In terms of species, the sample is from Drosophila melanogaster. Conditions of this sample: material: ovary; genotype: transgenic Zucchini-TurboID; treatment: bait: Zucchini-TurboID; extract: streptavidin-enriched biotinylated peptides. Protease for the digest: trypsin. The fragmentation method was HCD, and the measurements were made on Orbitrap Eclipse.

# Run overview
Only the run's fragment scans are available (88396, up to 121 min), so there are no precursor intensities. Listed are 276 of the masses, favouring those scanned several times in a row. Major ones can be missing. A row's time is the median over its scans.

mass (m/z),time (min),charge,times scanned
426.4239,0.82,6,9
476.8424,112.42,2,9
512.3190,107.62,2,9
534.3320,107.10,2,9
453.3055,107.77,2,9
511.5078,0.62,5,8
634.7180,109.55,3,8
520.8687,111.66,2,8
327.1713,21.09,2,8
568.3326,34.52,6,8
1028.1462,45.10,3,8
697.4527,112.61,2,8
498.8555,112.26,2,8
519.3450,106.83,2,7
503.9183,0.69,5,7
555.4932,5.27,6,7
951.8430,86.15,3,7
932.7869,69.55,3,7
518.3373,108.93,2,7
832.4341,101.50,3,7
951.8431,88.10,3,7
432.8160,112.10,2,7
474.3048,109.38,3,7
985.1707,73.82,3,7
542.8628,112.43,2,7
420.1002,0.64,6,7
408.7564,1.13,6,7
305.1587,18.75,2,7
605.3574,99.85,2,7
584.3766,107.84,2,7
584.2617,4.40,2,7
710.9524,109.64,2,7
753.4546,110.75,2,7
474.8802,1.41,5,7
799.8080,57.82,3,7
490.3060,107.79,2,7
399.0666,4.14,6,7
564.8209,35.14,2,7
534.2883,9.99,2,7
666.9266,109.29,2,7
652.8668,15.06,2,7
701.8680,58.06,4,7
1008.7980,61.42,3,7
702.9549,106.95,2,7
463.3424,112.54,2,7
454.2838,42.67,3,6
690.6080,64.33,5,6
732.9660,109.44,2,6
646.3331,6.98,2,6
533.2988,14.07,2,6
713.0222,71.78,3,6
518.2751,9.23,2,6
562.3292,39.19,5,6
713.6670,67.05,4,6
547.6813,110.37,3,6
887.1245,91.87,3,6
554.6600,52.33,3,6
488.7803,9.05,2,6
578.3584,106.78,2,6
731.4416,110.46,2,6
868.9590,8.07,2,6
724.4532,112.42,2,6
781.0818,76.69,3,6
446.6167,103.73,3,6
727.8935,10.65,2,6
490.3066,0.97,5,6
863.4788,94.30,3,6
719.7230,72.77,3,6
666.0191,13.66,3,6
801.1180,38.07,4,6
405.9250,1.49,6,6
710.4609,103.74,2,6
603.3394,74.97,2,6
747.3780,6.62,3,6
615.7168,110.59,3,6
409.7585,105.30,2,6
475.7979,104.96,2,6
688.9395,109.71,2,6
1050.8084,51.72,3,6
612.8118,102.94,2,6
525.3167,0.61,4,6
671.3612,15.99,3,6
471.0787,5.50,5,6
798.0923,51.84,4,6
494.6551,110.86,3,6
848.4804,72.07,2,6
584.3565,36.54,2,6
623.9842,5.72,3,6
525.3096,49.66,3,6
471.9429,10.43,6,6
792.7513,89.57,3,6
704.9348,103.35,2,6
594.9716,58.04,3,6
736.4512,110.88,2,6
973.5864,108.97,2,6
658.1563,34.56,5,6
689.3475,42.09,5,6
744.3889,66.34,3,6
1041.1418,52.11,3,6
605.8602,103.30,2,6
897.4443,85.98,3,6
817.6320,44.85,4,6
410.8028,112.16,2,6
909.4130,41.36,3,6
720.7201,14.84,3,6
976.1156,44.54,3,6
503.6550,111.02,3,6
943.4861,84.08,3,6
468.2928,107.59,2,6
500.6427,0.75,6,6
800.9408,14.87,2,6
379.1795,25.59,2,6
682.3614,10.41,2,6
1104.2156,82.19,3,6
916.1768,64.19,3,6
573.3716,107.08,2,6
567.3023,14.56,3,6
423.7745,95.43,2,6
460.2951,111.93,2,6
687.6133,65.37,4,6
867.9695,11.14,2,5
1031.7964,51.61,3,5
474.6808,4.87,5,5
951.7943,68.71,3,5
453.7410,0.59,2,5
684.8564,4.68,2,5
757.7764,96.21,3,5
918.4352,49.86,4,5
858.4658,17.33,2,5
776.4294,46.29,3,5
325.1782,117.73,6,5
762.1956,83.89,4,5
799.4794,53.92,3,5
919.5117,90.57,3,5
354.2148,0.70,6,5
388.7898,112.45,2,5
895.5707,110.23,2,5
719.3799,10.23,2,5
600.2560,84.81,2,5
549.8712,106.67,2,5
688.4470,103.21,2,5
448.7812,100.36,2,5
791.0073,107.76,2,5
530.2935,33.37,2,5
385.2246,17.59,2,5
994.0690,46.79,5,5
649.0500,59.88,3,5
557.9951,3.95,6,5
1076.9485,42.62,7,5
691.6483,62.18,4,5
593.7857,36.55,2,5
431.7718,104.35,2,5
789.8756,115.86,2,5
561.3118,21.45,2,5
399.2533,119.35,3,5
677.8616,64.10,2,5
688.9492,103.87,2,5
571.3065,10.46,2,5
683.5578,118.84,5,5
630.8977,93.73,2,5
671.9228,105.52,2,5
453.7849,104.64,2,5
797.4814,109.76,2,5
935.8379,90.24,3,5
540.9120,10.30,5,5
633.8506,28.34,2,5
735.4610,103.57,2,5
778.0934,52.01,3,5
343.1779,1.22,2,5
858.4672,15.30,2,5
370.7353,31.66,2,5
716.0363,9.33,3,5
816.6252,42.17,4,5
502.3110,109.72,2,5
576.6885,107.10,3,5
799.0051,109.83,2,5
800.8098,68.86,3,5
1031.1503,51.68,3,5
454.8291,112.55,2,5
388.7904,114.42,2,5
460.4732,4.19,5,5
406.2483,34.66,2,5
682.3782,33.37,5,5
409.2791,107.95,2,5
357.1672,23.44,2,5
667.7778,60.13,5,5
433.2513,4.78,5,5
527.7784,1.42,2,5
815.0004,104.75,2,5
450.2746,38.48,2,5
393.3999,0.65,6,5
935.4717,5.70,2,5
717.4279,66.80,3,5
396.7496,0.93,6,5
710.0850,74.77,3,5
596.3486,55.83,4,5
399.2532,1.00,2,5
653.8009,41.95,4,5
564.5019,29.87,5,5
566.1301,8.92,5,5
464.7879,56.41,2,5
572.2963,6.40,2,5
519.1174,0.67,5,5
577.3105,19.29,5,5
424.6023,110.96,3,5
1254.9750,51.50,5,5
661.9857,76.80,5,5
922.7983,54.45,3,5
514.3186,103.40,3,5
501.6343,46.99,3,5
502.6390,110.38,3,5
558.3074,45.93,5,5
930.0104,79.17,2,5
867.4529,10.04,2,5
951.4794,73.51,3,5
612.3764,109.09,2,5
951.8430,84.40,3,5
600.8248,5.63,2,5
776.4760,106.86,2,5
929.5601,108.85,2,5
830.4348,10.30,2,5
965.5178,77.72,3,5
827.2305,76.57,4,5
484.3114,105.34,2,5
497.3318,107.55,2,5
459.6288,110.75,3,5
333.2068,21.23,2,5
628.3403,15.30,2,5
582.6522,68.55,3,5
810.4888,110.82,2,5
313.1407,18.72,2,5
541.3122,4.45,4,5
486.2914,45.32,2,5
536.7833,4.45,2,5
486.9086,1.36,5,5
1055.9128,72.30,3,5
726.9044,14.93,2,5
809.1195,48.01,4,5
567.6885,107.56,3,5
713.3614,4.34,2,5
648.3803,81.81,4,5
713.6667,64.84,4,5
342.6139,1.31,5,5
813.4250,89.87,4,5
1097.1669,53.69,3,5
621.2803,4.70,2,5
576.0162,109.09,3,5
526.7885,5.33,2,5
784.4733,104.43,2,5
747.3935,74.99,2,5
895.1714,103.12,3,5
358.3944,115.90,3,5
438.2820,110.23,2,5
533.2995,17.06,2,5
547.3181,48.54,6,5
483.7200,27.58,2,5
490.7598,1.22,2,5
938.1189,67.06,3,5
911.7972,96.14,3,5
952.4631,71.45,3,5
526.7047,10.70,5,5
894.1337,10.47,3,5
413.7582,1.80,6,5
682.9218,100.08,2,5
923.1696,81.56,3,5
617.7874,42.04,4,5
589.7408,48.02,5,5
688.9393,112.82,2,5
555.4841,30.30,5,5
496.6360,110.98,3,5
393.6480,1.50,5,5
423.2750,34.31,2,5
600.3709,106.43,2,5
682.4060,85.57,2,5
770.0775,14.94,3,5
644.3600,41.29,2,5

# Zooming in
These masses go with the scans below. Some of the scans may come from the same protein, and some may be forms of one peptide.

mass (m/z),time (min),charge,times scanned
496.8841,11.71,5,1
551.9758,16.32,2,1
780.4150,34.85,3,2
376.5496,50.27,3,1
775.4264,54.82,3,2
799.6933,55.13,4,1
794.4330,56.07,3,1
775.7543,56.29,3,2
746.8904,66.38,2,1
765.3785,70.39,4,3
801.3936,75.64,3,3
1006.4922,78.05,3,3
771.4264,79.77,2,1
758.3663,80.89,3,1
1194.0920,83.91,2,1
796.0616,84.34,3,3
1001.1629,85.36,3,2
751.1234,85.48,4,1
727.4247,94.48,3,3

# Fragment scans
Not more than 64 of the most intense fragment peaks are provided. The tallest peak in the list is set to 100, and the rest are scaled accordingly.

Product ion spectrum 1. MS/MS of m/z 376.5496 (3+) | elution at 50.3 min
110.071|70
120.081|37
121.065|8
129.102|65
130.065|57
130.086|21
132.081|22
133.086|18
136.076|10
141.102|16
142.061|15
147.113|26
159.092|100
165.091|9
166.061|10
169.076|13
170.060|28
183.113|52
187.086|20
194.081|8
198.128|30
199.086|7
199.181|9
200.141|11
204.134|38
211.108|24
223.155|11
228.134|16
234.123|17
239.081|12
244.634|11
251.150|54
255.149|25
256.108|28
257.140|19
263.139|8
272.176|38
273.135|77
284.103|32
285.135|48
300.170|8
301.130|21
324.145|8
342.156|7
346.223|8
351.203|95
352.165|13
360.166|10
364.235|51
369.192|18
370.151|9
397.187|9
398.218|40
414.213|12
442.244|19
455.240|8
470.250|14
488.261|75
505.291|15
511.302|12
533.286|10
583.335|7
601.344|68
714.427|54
Ranking:
#1 LNWILHFGK (firm)
Annotated peaks: Imm-H (110.071), Imm-F (120.081), y1-H2O (129.102), y1-NH3 (130.086), y1 (147.113), Imm-W (159.092), a2 (200.141), y2 (204.134), b2-NH3 (211.108), internal LH-CO (223.155), b2 (228.134), y4 2+ (244.634), internal LH (251.150), internal HF-CO (257.140), internal WI-CO (272.176), internal NW-CO (273.135), internal HF (285.135), internal WI (300.170), internal NW (301.130), internal HFG (342.156), y3 (351.203), internal ILH (364.235), b3-NH3 (397.187), internal LHF (398.218), b3 (414.213), y7-NH3 2+ (442.244), internal LHFG (455.240), y4-H2O (470.250), y4 (488.261), internal ILHF (511.302), y5 (601.344), y6 (714.427)

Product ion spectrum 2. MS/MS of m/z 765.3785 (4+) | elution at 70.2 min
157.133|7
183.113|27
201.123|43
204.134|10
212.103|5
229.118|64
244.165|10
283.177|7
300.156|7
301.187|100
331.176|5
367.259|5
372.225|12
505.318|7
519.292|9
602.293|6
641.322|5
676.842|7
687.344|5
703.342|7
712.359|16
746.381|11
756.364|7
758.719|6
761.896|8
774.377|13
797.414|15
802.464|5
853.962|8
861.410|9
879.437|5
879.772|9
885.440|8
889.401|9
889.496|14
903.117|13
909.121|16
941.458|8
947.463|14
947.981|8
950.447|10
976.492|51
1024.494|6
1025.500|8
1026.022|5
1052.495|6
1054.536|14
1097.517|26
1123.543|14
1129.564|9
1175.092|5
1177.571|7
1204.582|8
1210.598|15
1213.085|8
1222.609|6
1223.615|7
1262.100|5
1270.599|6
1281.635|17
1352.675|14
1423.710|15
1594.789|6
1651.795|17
Ranking:
#1 LDAGTFGTM(cam)GVGPGFAVAAALFC(cam)RDFAPGK (fair)
Annotated peaks: a2 (201.123), y2 (204.134), internal GPG (212.103), b2 (229.118), y3-H2O (283.177), b3 (300.156), y3 (301.187), y4 (372.225), y5 (519.292), y11 2+ (641.322), y12 2+ (676.842), y13 2+ (712.359), y14 2+ (761.896), y15 2+ (797.414), y18 2+ (947.981), y8 (950.447), y19 2+ (976.492), y20 2+ (1026.022), y21 2+ (1054.536), y9 (1097.517), b24-NH3 2+ (1204.582), y10 (1210.598), b24 2+ (1213.085), b25-NH3 2+ (1262.100), b25 2+ (1270.599), y11 (1281.635), y12 (1352.675), y13 (1423.710)

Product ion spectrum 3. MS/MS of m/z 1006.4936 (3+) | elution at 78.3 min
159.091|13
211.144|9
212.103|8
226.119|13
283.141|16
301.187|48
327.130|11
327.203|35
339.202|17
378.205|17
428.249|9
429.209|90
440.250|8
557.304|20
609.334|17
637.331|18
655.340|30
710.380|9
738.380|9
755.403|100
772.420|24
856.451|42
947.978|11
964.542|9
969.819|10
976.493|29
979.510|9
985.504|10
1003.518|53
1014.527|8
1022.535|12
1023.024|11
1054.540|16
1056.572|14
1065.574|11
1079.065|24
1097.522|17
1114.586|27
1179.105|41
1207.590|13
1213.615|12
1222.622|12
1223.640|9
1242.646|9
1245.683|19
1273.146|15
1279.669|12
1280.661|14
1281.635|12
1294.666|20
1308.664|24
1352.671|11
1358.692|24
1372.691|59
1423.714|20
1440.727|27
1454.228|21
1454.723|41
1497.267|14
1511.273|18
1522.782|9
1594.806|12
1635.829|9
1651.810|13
Ranking:
#1 LDAGTFGTM(ox)GVGPGFAVAAALFC(cam)RDFAPGK (good)
Annotated peaks: y3 (301.187), y7-H2O (772.420), y18 2+ (947.978), y19 2+ (976.493), y21 2+ (1054.540), y9 (1097.522), y11 (1281.635), y12 (1352.671), y13 (1423.714), y14 (1522.782)

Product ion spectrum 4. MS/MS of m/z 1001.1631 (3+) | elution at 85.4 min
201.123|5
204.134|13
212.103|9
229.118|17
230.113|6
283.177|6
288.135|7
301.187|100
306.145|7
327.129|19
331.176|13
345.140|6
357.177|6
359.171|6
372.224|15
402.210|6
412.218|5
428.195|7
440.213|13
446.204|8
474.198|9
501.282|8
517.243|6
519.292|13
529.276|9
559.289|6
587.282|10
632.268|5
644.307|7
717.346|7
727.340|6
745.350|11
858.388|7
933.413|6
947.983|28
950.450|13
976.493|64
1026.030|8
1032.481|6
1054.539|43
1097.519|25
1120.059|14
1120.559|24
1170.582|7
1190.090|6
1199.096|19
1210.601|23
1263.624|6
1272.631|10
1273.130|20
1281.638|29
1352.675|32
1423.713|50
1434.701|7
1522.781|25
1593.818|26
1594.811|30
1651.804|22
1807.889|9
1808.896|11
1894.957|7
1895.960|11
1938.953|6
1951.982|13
Relative to scan 3, this peptide measures about 15.99 Da lighter. The peaks in common include scan 3's y9, y11, y12, y13, y14, y18 2+, y19 2+ and y21 2+.
Ranking:
#1 LDAGTFGTMGVGPGFAVAAALFC(cam)RDFAPGK (firm)
Annotated peaks: a2 (201.123), y2 (204.134), internal GPG (212.103), b2 (229.118), internal AGT (230.113), y3-H2O (283.177), internal MGV (288.135), y3 (301.187), internal GTF (306.145), internal DAGT (345.140), b4 (357.177), internal GPGF (359.171), y4 (372.224), b5-H2O (440.213), y5 (519.292), b6-H2O (587.282), b7-H2O (644.307), b8-H2O (745.350), b10-H2O (933.413), y18 2+ (947.983), y8 (950.450), y19 2+ (976.493), y20 2+ (1026.030), b11-H2O (1032.481), y21 2+ (1054.539), y9 (1097.519), y22 2+ (1120.059), y22 2+ 13C (1120.559), y23 2+ (1170.582), y24-H2O 2+ (1190.090), y24 2+ (1199.096), y10 (1210.601), y11-H2O (1263.624), y25 2+ (1272.631), y25 2+ 13C (1273.130), y11 (1281.638), y12 (1352.675), y13 (1423.713), y14 (1522.781), y15 (1593.818), y15 13C (1594.811), y18 (1894.957), y18 13C (1895.960), y19 (1951.982)

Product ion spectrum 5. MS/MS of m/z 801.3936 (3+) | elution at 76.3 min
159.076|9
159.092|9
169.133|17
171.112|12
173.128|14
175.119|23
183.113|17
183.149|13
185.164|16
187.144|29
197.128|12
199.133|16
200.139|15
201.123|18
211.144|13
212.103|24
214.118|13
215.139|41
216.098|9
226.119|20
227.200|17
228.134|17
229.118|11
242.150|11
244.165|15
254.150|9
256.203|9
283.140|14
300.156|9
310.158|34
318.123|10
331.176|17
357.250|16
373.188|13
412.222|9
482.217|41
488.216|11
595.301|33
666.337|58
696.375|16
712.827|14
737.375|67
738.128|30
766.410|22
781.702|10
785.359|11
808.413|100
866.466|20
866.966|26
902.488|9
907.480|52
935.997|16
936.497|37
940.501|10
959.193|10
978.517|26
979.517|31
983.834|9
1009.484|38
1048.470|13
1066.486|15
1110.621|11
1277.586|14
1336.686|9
Relative to scan 3, this peptide measures about 615.30 Da lighter. Moved by the same mass: that scan's y9 to 482.217 (y3 here), y11 to 666.337 (y5 here), y12 to 737.375 (y6 here), y13 to 808.413 (y7 here), y14 to 907.480 (y8 here).
Ranking:
#1 LDAGTFGTM(ox)GVGPGFAVAAALFC(cam)R (firm)
Annotated peaks: y1 (175.119), a2 (201.123), internal GPG (212.103), internal GVG (214.118), b2 (229.118), internal AVA (242.150), internal VGP (254.150), b3 (300.156), y2-NH3 (318.123), internal PGFA (373.188), y3 (482.217), y4 (595.301), y5 (666.337), y6 (737.375), y7 (808.413), y8 (907.480), y9 (978.517), y9 13C (979.517), b11-H2O (1048.470), b11 (1066.486), b14 (1277.586), y13 (1336.686)

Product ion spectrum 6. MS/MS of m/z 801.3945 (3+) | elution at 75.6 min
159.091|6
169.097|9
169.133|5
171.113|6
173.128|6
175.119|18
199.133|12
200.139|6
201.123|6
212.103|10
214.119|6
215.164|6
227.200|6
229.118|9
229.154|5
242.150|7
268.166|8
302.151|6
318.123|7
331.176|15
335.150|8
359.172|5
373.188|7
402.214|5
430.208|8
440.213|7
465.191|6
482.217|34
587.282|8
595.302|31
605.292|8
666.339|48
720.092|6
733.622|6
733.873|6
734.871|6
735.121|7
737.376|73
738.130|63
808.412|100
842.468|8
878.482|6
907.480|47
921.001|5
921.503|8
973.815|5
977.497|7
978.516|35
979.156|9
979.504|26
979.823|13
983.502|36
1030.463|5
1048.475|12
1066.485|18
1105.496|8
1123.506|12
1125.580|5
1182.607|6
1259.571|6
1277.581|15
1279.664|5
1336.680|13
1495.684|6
Same precursor as scan 5. The peaks in common include scan 5's y3, y4, y5, y6, y7, y8, y9 and y13.
Ranking:
#1 LDAGTFGTM(ox)GVGPGFAVAAALFC(cam)R (firm)
Annotated peaks: internal AV (171.113), y1 (175.119), a2 (201.123), internal GPG (212.103), internal GVG (214.119), b2 (229.118), internal AVA (242.150), internal PGF (302.151), y2-NH3 (318.123), y2 (335.150), internal GPGF (359.172), internal PGFA (373.188), b5-H2O (440.213), y3-NH3 (465.191), y3 (482.217), b6-H2O (587.282), y4 (595.302), b6 (605.292), y5 (666.339), y6 (737.376), y7 (808.412), y8 (907.480), y9 (978.516), b11-H2O (1048.475), b11 (1066.485), b12-H2O (1105.496), b12 (1123.506), y10 (1125.580), y11 (1182.607), b14-H2O (1259.571), b14 (1277.581), y12 (1279.664), y13 (1336.680), b16 (1495.684)

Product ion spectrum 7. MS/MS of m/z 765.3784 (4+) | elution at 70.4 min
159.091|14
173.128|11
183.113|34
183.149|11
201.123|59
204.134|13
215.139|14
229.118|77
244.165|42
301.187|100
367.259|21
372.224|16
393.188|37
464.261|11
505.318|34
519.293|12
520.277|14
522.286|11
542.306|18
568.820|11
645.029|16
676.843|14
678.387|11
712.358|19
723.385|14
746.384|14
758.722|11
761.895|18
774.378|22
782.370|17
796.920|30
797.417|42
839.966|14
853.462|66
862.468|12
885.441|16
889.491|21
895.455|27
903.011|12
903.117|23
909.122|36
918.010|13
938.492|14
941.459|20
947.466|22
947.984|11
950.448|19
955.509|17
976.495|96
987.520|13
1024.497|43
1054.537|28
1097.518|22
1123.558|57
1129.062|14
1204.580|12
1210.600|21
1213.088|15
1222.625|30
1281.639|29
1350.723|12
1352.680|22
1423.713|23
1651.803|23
Ranking: unassigned

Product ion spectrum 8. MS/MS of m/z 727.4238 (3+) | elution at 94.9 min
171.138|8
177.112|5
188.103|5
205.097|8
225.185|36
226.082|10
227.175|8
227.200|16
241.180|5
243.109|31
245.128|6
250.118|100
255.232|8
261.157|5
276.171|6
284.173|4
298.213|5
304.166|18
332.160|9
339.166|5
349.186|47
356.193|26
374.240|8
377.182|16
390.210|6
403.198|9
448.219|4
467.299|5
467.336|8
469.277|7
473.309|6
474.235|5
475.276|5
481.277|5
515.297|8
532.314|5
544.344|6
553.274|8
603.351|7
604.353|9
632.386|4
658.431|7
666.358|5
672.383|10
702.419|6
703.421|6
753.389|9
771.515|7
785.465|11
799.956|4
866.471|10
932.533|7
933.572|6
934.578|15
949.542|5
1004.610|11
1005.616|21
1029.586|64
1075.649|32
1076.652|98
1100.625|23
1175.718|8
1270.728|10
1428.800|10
Ranking:
#1 NQILIAVGTGLAPFLGFLAHK (firm)
Annotated peaks: b2-NH3 (226.082), b2 (243.109), y2 (284.173), internal LIA (298.213), b3-NH3 (339.166), b3 (356.193), b4 (469.277), y9 2+ (515.297), y6 (672.383), y7 (785.465), y16 2+ (799.956), y8 (932.533), b10-H2O (949.542), y9 (1029.586), y10 (1100.625), y12 (1270.728), y14 (1428.800)

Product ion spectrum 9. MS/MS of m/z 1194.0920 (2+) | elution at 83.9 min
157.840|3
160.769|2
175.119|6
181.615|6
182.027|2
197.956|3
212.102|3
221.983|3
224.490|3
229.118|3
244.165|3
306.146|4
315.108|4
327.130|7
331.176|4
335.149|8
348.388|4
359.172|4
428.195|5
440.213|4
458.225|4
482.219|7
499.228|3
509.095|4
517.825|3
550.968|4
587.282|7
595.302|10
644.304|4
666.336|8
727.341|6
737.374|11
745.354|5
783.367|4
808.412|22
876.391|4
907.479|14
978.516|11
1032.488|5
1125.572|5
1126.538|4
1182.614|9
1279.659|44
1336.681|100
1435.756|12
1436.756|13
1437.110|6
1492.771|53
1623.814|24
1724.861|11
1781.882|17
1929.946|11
Ranking:
#1 LDAGTFGTMGVGPGFAVAAALFC(cam)R as its M+1 isotope (firm)
Annotated peaks: y1 (175.119), internal GPG (212.102), b2 (229.118), internal GTF (306.146), y2 (335.149), internal GPGF (359.172), b5-H2O (440.213), b5 (458.225), y3 (482.219), b6-H2O (587.282), y4 (595.302), b7-H2O (644.304), y5 (666.336), y6 (737.374), b8-H2O (745.354), y7 (808.412), b9-H2O (876.391), y8 (907.479), y9 (978.516), b11-H2O (1032.488), y11 (1182.614), y12 (1279.659), y13 (1336.681), y14 (1435.756), y14 13C (1436.756), y15 (1492.771), y16 (1623.814), y17 (1724.861), y18 (1781.882)

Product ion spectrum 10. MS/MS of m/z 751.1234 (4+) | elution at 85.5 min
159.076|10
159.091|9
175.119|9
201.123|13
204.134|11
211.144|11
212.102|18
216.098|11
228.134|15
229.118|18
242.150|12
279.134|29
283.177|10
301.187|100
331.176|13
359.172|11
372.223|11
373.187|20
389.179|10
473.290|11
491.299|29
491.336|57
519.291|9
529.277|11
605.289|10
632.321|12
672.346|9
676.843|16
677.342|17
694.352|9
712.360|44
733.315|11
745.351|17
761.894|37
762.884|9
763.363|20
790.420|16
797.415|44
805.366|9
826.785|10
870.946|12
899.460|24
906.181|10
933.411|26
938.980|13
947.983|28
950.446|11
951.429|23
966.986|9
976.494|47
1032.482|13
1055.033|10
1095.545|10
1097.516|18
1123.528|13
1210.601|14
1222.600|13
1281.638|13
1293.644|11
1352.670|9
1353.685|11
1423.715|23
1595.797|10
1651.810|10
Same neutral mass as scan 4, in a different charge state and at about the same time. Recurring here: that scan's y8, y9, y10, y11, y12, y13, y18 2+ and y19 2+.
Ranking:
#1 LDAGTFGTMGVGPGFAVAAALFC(cam)RDFAPGK (firm)
Annotated peaks: internal GT (159.076), a2 (201.123), y2 (204.134), internal GPG (212.102), b2 (229.118), internal AVA (242.150), y3-H2O (283.177), y3 (301.187), internal GPGF (359.172), y4 (372.223), internal PGFA (373.187), y5 (519.291), b6 (605.289), y18 3+ (632.321), y12 2+ (676.843), y12 2+ 13C (677.342), y13 2+ (712.360), b8-H2O (745.351), y14 2+ (761.894), b8 (763.363), y7 (790.420), y15 2+ (797.415), y16 2+ (870.946), y17 2+ (899.460), b10-H2O (933.411), y18-H2O 2+ (938.980), y18 2+ (947.983), y8 (950.446), b10 (951.429), y19 2+ (976.494), b11-H2O (1032.482), y9 (1097.516), y10 (1210.601), y11 (1281.638), y12 (1352.670), y13 (1423.715)

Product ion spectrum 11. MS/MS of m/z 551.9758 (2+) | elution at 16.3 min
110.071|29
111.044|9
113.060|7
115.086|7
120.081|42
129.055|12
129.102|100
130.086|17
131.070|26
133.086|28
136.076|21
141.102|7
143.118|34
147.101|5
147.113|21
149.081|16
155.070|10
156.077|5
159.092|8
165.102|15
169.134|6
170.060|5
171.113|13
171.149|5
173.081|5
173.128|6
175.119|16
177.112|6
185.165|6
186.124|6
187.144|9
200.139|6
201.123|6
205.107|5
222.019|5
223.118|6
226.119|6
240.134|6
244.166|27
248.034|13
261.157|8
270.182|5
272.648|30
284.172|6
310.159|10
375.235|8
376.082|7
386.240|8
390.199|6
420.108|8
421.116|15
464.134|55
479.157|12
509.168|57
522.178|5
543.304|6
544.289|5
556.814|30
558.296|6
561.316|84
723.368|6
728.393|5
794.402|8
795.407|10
Ranking: not identified

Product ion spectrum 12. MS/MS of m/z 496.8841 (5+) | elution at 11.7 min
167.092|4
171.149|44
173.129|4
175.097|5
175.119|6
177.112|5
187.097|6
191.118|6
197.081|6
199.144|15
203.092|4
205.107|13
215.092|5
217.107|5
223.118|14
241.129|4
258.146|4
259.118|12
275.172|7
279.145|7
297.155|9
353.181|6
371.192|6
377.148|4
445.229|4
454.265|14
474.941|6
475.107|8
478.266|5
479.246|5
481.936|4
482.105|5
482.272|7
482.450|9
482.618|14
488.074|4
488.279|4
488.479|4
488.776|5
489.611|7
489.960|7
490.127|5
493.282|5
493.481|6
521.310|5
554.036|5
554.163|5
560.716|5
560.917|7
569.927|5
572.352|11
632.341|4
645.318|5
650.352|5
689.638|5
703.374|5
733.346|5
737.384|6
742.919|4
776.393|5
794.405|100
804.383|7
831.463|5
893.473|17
Ranking:
#1 QAKRPLVIVGKGSAYAHAENTLR as its M+1 isotope (tentative)
Annotated peaks: y1 (175.119), precursor-NH3 5+ (493.282), precursor-NH3 5+ 13C (493.481), y5 (632.341), y12 2+ (645.318), y6 (703.374), y17 2+ (893.473)

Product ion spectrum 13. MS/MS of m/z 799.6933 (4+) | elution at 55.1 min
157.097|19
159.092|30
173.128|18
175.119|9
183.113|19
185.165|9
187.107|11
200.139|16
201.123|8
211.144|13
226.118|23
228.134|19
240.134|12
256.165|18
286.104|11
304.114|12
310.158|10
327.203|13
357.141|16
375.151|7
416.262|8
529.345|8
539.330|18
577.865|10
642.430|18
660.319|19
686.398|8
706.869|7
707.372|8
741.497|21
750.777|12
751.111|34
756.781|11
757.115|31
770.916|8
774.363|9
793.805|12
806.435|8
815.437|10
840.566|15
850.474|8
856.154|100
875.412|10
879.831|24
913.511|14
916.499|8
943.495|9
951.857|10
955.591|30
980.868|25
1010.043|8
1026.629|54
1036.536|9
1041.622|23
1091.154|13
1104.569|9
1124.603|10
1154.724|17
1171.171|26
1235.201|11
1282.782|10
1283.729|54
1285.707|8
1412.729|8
Ranking:
#1 GVVSDTAPQC(cam)VSSARTLALQKADVVLLLGAR (firm)
Annotated peaks: b2 (157.097), y1 (175.119), internal VS (187.107), internal KA (200.139), internal PQ (226.118), b3 (256.165), internal SDT-H2O (286.104), internal SDT (304.114), internal SDTA (375.151), y4 (416.262), y5 (529.345), y11 2+ (577.865), y6 (642.430), y7 (741.497), y8 (840.566), y24 3+ (856.154), y25 3+ (879.831), y26 3+ (913.511), y27 3+ (951.857), y9 (955.591), y28 3+ (980.868), y10 (1026.629), y20 2+ (1041.622), y21 2+ (1091.154), y11 (1154.724), y22 2+ (1171.171), y23 2+ (1235.201), y12 (1282.782), y24 2+ (1283.729)

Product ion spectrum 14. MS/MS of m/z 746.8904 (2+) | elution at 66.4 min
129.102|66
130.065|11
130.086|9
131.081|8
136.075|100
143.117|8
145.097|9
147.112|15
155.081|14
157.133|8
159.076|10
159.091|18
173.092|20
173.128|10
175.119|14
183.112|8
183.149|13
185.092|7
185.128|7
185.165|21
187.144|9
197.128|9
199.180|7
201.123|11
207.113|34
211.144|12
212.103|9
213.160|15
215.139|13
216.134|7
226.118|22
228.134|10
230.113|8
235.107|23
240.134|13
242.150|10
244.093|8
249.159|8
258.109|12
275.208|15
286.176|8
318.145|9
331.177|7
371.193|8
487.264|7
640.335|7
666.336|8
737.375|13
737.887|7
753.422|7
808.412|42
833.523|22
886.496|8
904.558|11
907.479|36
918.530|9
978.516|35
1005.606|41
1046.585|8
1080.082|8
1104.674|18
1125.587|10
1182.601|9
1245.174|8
Relative to scan 5, the neutral mass is about 909.39 Da lighter. The peaks in common include scan 5's y1, y5, y6, y7, y8 and y9.
Ranking:
#1 GVGPGFAVAAALFC(cam)R (firm)
Annotated peaks: a2 (129.102), y1 (175.119), internal GPG (212.103), internal AVA (242.150), y12 2+ (640.335), y5 (666.336), y6 (737.375), precursor-H2O 2+ (737.887), y7 (808.412), y8 (907.479), y9 (978.516), y10 (1125.587), y11 (1182.601)

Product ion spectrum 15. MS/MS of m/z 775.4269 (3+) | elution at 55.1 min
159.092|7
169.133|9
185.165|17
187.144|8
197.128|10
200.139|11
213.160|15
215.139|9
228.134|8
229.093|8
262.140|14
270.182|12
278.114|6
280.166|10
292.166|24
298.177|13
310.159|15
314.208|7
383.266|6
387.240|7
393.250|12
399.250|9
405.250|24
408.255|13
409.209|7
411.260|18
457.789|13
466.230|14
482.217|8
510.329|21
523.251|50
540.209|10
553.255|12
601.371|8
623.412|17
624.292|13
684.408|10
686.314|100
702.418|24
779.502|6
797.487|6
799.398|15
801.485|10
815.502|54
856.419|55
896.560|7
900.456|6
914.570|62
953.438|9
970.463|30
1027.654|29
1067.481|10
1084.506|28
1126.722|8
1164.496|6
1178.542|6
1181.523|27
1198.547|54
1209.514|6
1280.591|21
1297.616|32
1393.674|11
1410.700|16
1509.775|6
Ranking:
#1 YKLPVTIVIVNNNGIYGGFDK (firm)
Annotated peaks: internal PV-CO (169.133), internal IV-CO (185.165), internal TI-CO (187.144), internal PV (197.128), internal IV (213.160), internal TI (215.139), internal NN (229.093), y2 (262.140), internal YGG (278.114), internal PVT-H2O (280.166), b2 (292.166), internal PVT (298.177), internal VTI (314.208), b3-H2O (387.240), b7-H2O 2+ (399.250), b3 (405.250), b7 2+ (408.255), y3 (409.209), internal LPVT (411.260), b8 2+ (457.789), y4 (466.230), internal PVTIV (510.329), y5 (523.251), b5 (601.371), internal PVTIVI (623.412), b6-H2O (684.408), y6 (686.314), b6 (702.418), b7-H2O (797.487), y7 (799.398), b7 (815.502), y8 (856.419), b8-H2O (896.560), b8 (914.570), y9-NH3 (953.438), y9 (970.463), b9 (1027.654), y10-NH3 (1067.481), y10 (1084.506), b10 (1126.722), y11-NH3 (1181.523), y11 (1198.547), y12-NH3 (1280.591), y12 (1297.616), y13-NH3 (1393.674), y13 (1410.700), y14 (1509.775)

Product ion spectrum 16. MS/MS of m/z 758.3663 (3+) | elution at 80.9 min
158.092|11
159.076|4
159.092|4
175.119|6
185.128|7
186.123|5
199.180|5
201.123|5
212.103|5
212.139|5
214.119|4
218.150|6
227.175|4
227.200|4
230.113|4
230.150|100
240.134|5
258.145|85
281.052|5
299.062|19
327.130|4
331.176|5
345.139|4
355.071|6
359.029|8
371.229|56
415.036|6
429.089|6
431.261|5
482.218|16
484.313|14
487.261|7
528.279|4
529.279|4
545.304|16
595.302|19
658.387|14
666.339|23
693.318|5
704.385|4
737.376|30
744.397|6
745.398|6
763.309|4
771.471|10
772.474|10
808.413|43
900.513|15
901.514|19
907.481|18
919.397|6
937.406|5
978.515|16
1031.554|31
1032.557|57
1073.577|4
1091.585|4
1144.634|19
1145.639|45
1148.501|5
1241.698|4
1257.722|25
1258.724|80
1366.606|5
Against scan 14, the neutral mass is about 780.31 Da heavier. Shared peaks include that scan's y1, y5, y6, y7, y8 and y9.
Ranking:
#1 DAGTFGTMGVGPGFAVAAALFC(cam)R (firm)
Annotated peaks: y1-NH3 (158.092), a2 (159.076), y1 (175.119), internal GPG (212.103), internal GVG (214.119), internal AGT (230.113), b4-H2O (327.130), b4 (345.139), y3 (482.218), y4 (595.302), y5 (666.339), y6 (737.376), b8-H2O (763.309), y7 (808.413), y8 (907.481), b10-H2O (919.397), b10 (937.406), y9 (978.515), b13 (1148.501), b15 (1366.606)

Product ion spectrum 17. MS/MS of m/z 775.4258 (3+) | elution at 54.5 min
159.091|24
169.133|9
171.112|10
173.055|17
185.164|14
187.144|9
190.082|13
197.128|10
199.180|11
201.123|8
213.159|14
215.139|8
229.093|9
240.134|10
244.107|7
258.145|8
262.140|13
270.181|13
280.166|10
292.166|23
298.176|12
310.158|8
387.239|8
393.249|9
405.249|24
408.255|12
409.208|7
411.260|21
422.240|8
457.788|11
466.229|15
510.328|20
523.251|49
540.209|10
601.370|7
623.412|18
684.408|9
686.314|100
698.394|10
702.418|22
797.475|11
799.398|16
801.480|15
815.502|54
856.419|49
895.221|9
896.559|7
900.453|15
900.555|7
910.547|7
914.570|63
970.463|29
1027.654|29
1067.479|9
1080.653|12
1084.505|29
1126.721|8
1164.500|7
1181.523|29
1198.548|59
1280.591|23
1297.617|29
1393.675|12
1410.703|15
The same precursor as scan 15. Recurring here: that scan's y6, y7, y8, y9, y10, y11, y12 and y13.
Ranking:
#1 YKLPVTIVIVNNNGIYGGFDK (firm)
Annotated peaks: internal PV-CO (169.133), internal GI (171.112), internal IV-CO (185.164), internal TI-CO (187.144), internal PV (197.128), internal VT (201.123), internal IV (213.159), internal TI (215.139), internal NN (229.093), y2 (262.140), internal PVT-H2O (280.166), b2 (292.166), internal PVT (298.176), b3-H2O (387.239), b3 (405.249), b7 2+ (408.255), y3 (409.208), internal LPVT (411.260), b8 2+ (457.788), y4 (466.229), internal PVTIV (510.328), y5 (523.251), b5 (601.370), internal PVTIVI (623.412), b6-H2O (684.408), y6 (686.314), b6 (702.418), y7 (799.398), b7 (815.502), y8 (856.419), b8-H2O (896.559), b8 (914.570), y9 (970.463), b9 (1027.654), y10-NH3 (1067.479), y10 (1084.505), b10 (1126.721), y11-NH3 (1181.523), y11 (1198.548), y12-NH3 (1280.591), y12 (1297.617), y13-NH3 (1393.675), y13 (1410.703)

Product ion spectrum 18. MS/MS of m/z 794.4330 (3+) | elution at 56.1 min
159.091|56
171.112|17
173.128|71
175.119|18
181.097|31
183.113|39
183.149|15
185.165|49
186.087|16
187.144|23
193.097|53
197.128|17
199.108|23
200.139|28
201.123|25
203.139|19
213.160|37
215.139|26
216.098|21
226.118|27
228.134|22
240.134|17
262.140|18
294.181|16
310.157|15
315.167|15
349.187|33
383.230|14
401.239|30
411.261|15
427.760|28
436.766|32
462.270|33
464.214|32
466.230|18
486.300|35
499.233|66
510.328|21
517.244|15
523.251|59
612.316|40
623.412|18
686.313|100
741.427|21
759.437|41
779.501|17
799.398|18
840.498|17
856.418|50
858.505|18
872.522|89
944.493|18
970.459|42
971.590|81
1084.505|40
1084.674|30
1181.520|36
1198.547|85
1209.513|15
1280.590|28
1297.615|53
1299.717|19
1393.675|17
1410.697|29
Ranking:
#1 YK(cam)LPVTIVIVNNNGIYGGFDK (tentative)
#2 (cam)-YKLPVTIVIVNNNGIYGGFDK (speculative)
The fragments leave the site open.
Annotated peaks for the first candidate: internal GI (171.112), internal VT-CO (173.128), internal VT-H2O (183.113), internal IV-CO (185.165), internal TI-CO (187.144), internal PV (197.128), internal VT (201.123), internal IV (213.160), internal TI (215.139), y2 (262.140), b2 (349.187), internal LPVT (411.261), b7-H2O 2+ (427.760), b7 2+ (436.766), b3 (462.270), y4 (466.230), b8 2+ (486.300), internal PVTIV (510.328), y5 (523.251), internal PVTIVI (623.412), y6 (686.313), b6-H2O (741.427), b6 (759.437), y7 (799.398), y8 (856.418), b7 (872.522), y9 (970.459), b8 (971.590), y10 (1084.505), b9 (1084.674), y11-NH3 (1181.520), y11 (1198.547), y12-NH3 (1280.590), y12 (1297.615), y13-NH3 (1393.675), y13 (1410.697)

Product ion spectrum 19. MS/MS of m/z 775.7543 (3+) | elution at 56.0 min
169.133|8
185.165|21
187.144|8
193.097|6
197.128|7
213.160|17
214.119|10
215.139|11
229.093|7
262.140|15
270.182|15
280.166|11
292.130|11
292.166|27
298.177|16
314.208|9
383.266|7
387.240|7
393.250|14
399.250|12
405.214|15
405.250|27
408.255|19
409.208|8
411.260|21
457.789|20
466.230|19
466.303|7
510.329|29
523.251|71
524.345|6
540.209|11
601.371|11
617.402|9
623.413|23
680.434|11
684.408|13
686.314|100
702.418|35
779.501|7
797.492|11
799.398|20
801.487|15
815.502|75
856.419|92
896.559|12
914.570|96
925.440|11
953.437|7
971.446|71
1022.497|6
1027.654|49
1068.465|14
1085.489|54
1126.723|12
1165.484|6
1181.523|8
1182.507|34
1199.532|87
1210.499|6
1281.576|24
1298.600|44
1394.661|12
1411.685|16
Relative to scan 15, the neutral mass is about 0.98 Da heavier. Shared peaks include that scan's b10, y2, y3, y4, y5, y6, y7 and y8. Shifted by that mass: that scan's y9 to 971.446, y10 to 1085.489, y11 to 1199.532, y12 to 1298.600, y13 to 1411.685.
Ranking:
#1 YKLPVTIVIVNNN(deam)GIYGGFDK (firm)
Annotated peaks: internal PV-CO (169.133), internal IV-CO (185.165), internal TI-CO (187.144), internal PV (197.128), internal IV (213.160), internal VN (214.119), internal TI (215.139), internal NN (229.093), y2 (262.140), internal PVT-H2O (280.166), b2 (292.166), internal PVT (298.177), internal VTI (314.208), b3-H2O (387.240), b7-H2O 2+ (399.250), b3 (405.250), b7 2+ (408.255), y3 (409.208), internal LPVT (411.260), b8 2+ (457.789), y4 (466.230), internal PVTIV (510.329), y5 (523.251), b5 (601.371), internal PVTIVI (623.413), b6-H2O (684.408), y6 (686.314), b6 (702.418), b7-H2O (797.492), y7 (799.398), b7 (815.502), y8 (856.419), b8-H2O (896.559), b8 (914.570), y9-H2O (953.437), y9 (971.446), b9 (1027.654), y10-NH3 (1068.465), y10 (1085.489), b10 (1126.723), y11-H2O (1181.523), y11-NH3 (1182.507), y11 (1199.532), y12-NH3 (1281.576), y12 (1298.600), y13-NH3 (1394.661), y13 (1411.685)

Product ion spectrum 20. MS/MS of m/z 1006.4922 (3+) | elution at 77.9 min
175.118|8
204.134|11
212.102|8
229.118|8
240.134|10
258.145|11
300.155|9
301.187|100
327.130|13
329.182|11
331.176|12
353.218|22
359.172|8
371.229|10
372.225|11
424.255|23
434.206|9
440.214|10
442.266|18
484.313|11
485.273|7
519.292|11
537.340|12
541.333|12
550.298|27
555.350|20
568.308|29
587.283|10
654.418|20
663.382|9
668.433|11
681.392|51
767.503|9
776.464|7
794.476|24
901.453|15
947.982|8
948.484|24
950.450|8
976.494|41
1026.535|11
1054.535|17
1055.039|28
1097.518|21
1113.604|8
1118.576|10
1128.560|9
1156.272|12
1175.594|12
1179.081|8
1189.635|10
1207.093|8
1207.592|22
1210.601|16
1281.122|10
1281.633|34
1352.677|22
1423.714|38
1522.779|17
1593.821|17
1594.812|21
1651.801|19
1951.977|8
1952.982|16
Same precursor as scan 3 and at about the same time. The peaks in common include that scan's y9, y11, y12, y13, y14, y18 2+, y19 2+ and y21 2+.
Ranking:
#1 LDAGTFGTM(ox)GVGPGFAVAAALFC(cam)RDFAPGK (firm)
Annotated peaks: y2 (204.134), internal GPG (212.102), b2 (229.118), b3 (300.155), y3 (301.187), internal GPGF (359.172), y4 (372.225), b5-H2O (440.214), y5 (519.292), b6-H2O (587.283), y18 2+ (947.982), y8 (950.450), y19 2+ (976.494), y21 2+ (1054.535), y21 2+ 13C (1055.039), y9 (1097.518), y24 2+ (1207.093), y10 (1210.601), y11 (1281.633), y12 (1352.677), y13 (1423.714), y14 (1522.779), y15 (1593.821), y15 13C (1594.812), y19 (1951.977), y19 13C (1952.982)

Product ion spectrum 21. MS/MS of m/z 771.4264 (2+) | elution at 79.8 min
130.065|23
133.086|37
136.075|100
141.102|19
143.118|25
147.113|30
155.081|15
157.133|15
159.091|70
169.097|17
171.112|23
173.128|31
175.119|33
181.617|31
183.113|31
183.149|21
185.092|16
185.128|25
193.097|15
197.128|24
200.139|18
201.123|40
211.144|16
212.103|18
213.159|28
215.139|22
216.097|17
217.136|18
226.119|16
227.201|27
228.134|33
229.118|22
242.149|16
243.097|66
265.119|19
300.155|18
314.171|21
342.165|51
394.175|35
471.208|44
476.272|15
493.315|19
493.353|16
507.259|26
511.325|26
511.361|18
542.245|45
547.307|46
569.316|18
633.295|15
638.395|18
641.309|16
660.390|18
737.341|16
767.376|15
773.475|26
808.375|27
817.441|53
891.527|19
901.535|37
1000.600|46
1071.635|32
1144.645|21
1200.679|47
Ranking:
#1 (ac)-AEVEAVQIIAESLK (firm)
Annotated peaks: y1 (147.113), b2 (243.097), internal VEA (300.155), a3 (314.171), b3 (342.165), b4 (471.208), y4 (476.272), b5 (542.245), y5 (547.307), b6 (641.309), y6 (660.390), y7 (773.475), y8 (901.535), y9 (1000.600), y10 (1071.635), y11 (1200.679)

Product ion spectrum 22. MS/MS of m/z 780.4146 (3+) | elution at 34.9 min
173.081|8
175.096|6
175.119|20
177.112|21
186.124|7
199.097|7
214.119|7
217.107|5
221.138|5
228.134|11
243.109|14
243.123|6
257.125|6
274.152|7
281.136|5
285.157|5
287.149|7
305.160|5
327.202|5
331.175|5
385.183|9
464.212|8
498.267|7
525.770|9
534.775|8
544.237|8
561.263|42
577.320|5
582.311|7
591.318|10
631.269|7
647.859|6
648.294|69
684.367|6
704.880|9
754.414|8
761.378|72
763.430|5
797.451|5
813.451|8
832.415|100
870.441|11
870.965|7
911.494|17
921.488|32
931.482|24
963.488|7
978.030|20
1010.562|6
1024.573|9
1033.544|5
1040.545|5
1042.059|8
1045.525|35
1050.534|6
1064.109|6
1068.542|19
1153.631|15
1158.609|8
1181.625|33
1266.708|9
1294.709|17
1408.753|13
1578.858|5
Ranking:
#1 AANQLTDRPTIINVAISPSSDR (firm)
Annotated peaks: y1 (175.119), internal NV-CO (186.124), internal NV (214.119), internal IN (228.134), internal NQ (243.109), b3 (257.125), y5 2+ (281.136), internal NVA (285.157), internal INV (327.202), b4 (385.183), y4 (464.212), b5 (498.267), b10-H2O 2+ (525.770), b10 2+ (534.775), y5-NH3 (544.237), y5 (561.263), b11-H2O 2+ (582.311), b11 2+ (591.318), y6-NH3 (631.269), b12 2+ (647.859), y6 (648.294), b13 2+ (704.880), b14 2+ (754.414), y7 (761.378), y15 2+ (813.451), y8 (832.415), b8 (870.441), y16 2+ (870.965), y17 2+ (921.488), y9 (931.482), y18 2+ (978.030), y19-NH3 2+ (1033.544), a10 (1040.545), y19 2+ (1042.059), y10 (1045.525), b10-H2O (1050.534), b10 (1068.542), a11 (1153.631), y11 (1158.609), b11 (1181.625), a12 (1266.708), b12 (1294.709), b13 (1408.753), b15 (1578.858)

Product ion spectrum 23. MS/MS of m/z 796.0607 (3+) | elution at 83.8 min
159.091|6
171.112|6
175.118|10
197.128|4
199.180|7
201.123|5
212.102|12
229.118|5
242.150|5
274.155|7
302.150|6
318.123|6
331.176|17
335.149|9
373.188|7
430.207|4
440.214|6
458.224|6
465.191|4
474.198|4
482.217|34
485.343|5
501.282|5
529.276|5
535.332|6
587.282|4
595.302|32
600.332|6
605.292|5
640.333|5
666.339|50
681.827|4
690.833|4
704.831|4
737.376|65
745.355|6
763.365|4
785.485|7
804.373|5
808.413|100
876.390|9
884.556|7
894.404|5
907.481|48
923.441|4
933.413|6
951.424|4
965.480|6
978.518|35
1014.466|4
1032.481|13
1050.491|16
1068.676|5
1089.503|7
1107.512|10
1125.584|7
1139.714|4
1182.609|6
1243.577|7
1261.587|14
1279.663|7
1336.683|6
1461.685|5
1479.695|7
Compared with scan 5, the neutral mass is about 16.00 Da lighter. The peaks in common include scan 5's y3, y4, y5, y6, y7, y8, y9 and y13. Shifted by that mass: that scan's b11 to 1050.491, b14 to 1261.587.
Ranking:
#1 LDAGTFGTMGVGPGFAVAAALFC(cam)R (firm)
Annotated peaks: internal AV (171.112), y1 (175.118), a2 (201.123), internal GPG (212.102), b2 (229.118), internal AVA (242.150), internal PGF (302.150), y2-NH3 (318.123), y2 (335.149), internal PGFA (373.188), b5-H2O (440.214), b5 (458.224), y3-NH3 (465.191), y3 (482.217), b6-H2O (587.282), y4 (595.302), b6 (605.292), y12 2+ (640.333), y5 (666.339), y6 (737.376), b8-H2O (745.355), b8 (763.365), y7 (808.413), b9-H2O (876.390), b9 (894.404), y8 (907.481), b10-H2O (933.413), b10 (951.424), y9 (978.518), b11-H2O (1032.481), b11 (1050.491), b12-H2O (1089.503), b12 (1107.512), y10 (1125.584), y11 (1182.609), b14-H2O (1243.577), b14 (1261.587), y12 (1279.663), y13 (1336.683), b16-H2O (1461.685), b16 (1479.695)
Likely also present: LLGQQSIQHGNEPLVWELAALVAQTPLKK, charge 4, m/z 796.20; its peaks: y4 (485.343), y7 (785.485), y8 (884.556), y10 (1068.676), y11 (1139.714)

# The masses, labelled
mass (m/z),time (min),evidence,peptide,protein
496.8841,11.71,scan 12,QAKRPLVIVGKGSAYAHAENTLR as its M+1 isotope (uncertain),"Hacl, if the peptide is right"
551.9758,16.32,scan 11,no label,-
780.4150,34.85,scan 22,AANQLTDRPTIINVAISPSSDR,Hacl
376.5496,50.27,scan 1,LNWILHFGK,Hacl
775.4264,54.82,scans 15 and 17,YKLPVTIVIVNNNGIYGGFDK,Hacl
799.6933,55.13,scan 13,GVVSDTAPQC(cam)VSSARTLALQKADVVLLLGAR,Hacl
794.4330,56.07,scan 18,YK(cam)LPVTIVIVNNNGIYGGFDK (only a guess),"Hacl, if the peptide is right"
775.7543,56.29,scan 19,YKLPVTIVIVNNN(deam)GIYGGFDK,Hacl
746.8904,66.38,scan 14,GVGPGFAVAAALFC(cam)R,Hacl
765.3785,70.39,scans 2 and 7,LDAGTFGTM(cam)GVGPGFAVAAALFC(cam)RDFAPGK (uncertain),"Hacl, if the peptide is right"
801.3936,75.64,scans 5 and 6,LDAGTFGTM(ox)GVGPGFAVAAALFC(cam)R,Hacl
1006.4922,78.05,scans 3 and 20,LDAGTFGTM(ox)GVGPGFAVAAALFC(cam)RDFAPGK,Hacl
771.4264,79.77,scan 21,(ac)-AEVEAVQIIAESLK,Hacl
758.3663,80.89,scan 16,DAGTFGTMGVGPGFAVAAALFC(cam)R,Hacl
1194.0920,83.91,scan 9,LDAGTFGTMGVGPGFAVAAALFC(cam)R as its M+1 isotope,Hacl
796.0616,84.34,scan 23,LDAGTFGTMGVGPGFAVAAALFC(cam)R,Hacl
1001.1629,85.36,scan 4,LDAGTFGTMGVGPGFAVAAALFC(cam)RDFAPGK,Hacl
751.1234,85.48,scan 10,LDAGTFGTMGVGPGFAVAAALFC(cam)RDFAPGK,Hacl
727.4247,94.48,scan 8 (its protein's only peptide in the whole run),NQILIAVGTGLAPFLGFLAHK,Methionine synthase reductase (R9Z0T6) (rests on one peptide)

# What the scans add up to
- Scans 1, 3, 4, 5, 6, 9, 10, 13, 14, 15, 16, 17, 19, 20, 21, 22 and 23: 9 peptides of 2-hydroxyacyl-CoA lyase (Hacl, Q7K3B7). These scans cover residues 2-15, 242-281, 408-437, 461-481 and 534-555 of its 568 residues. Scans 2, 12 and 18 may belong here too.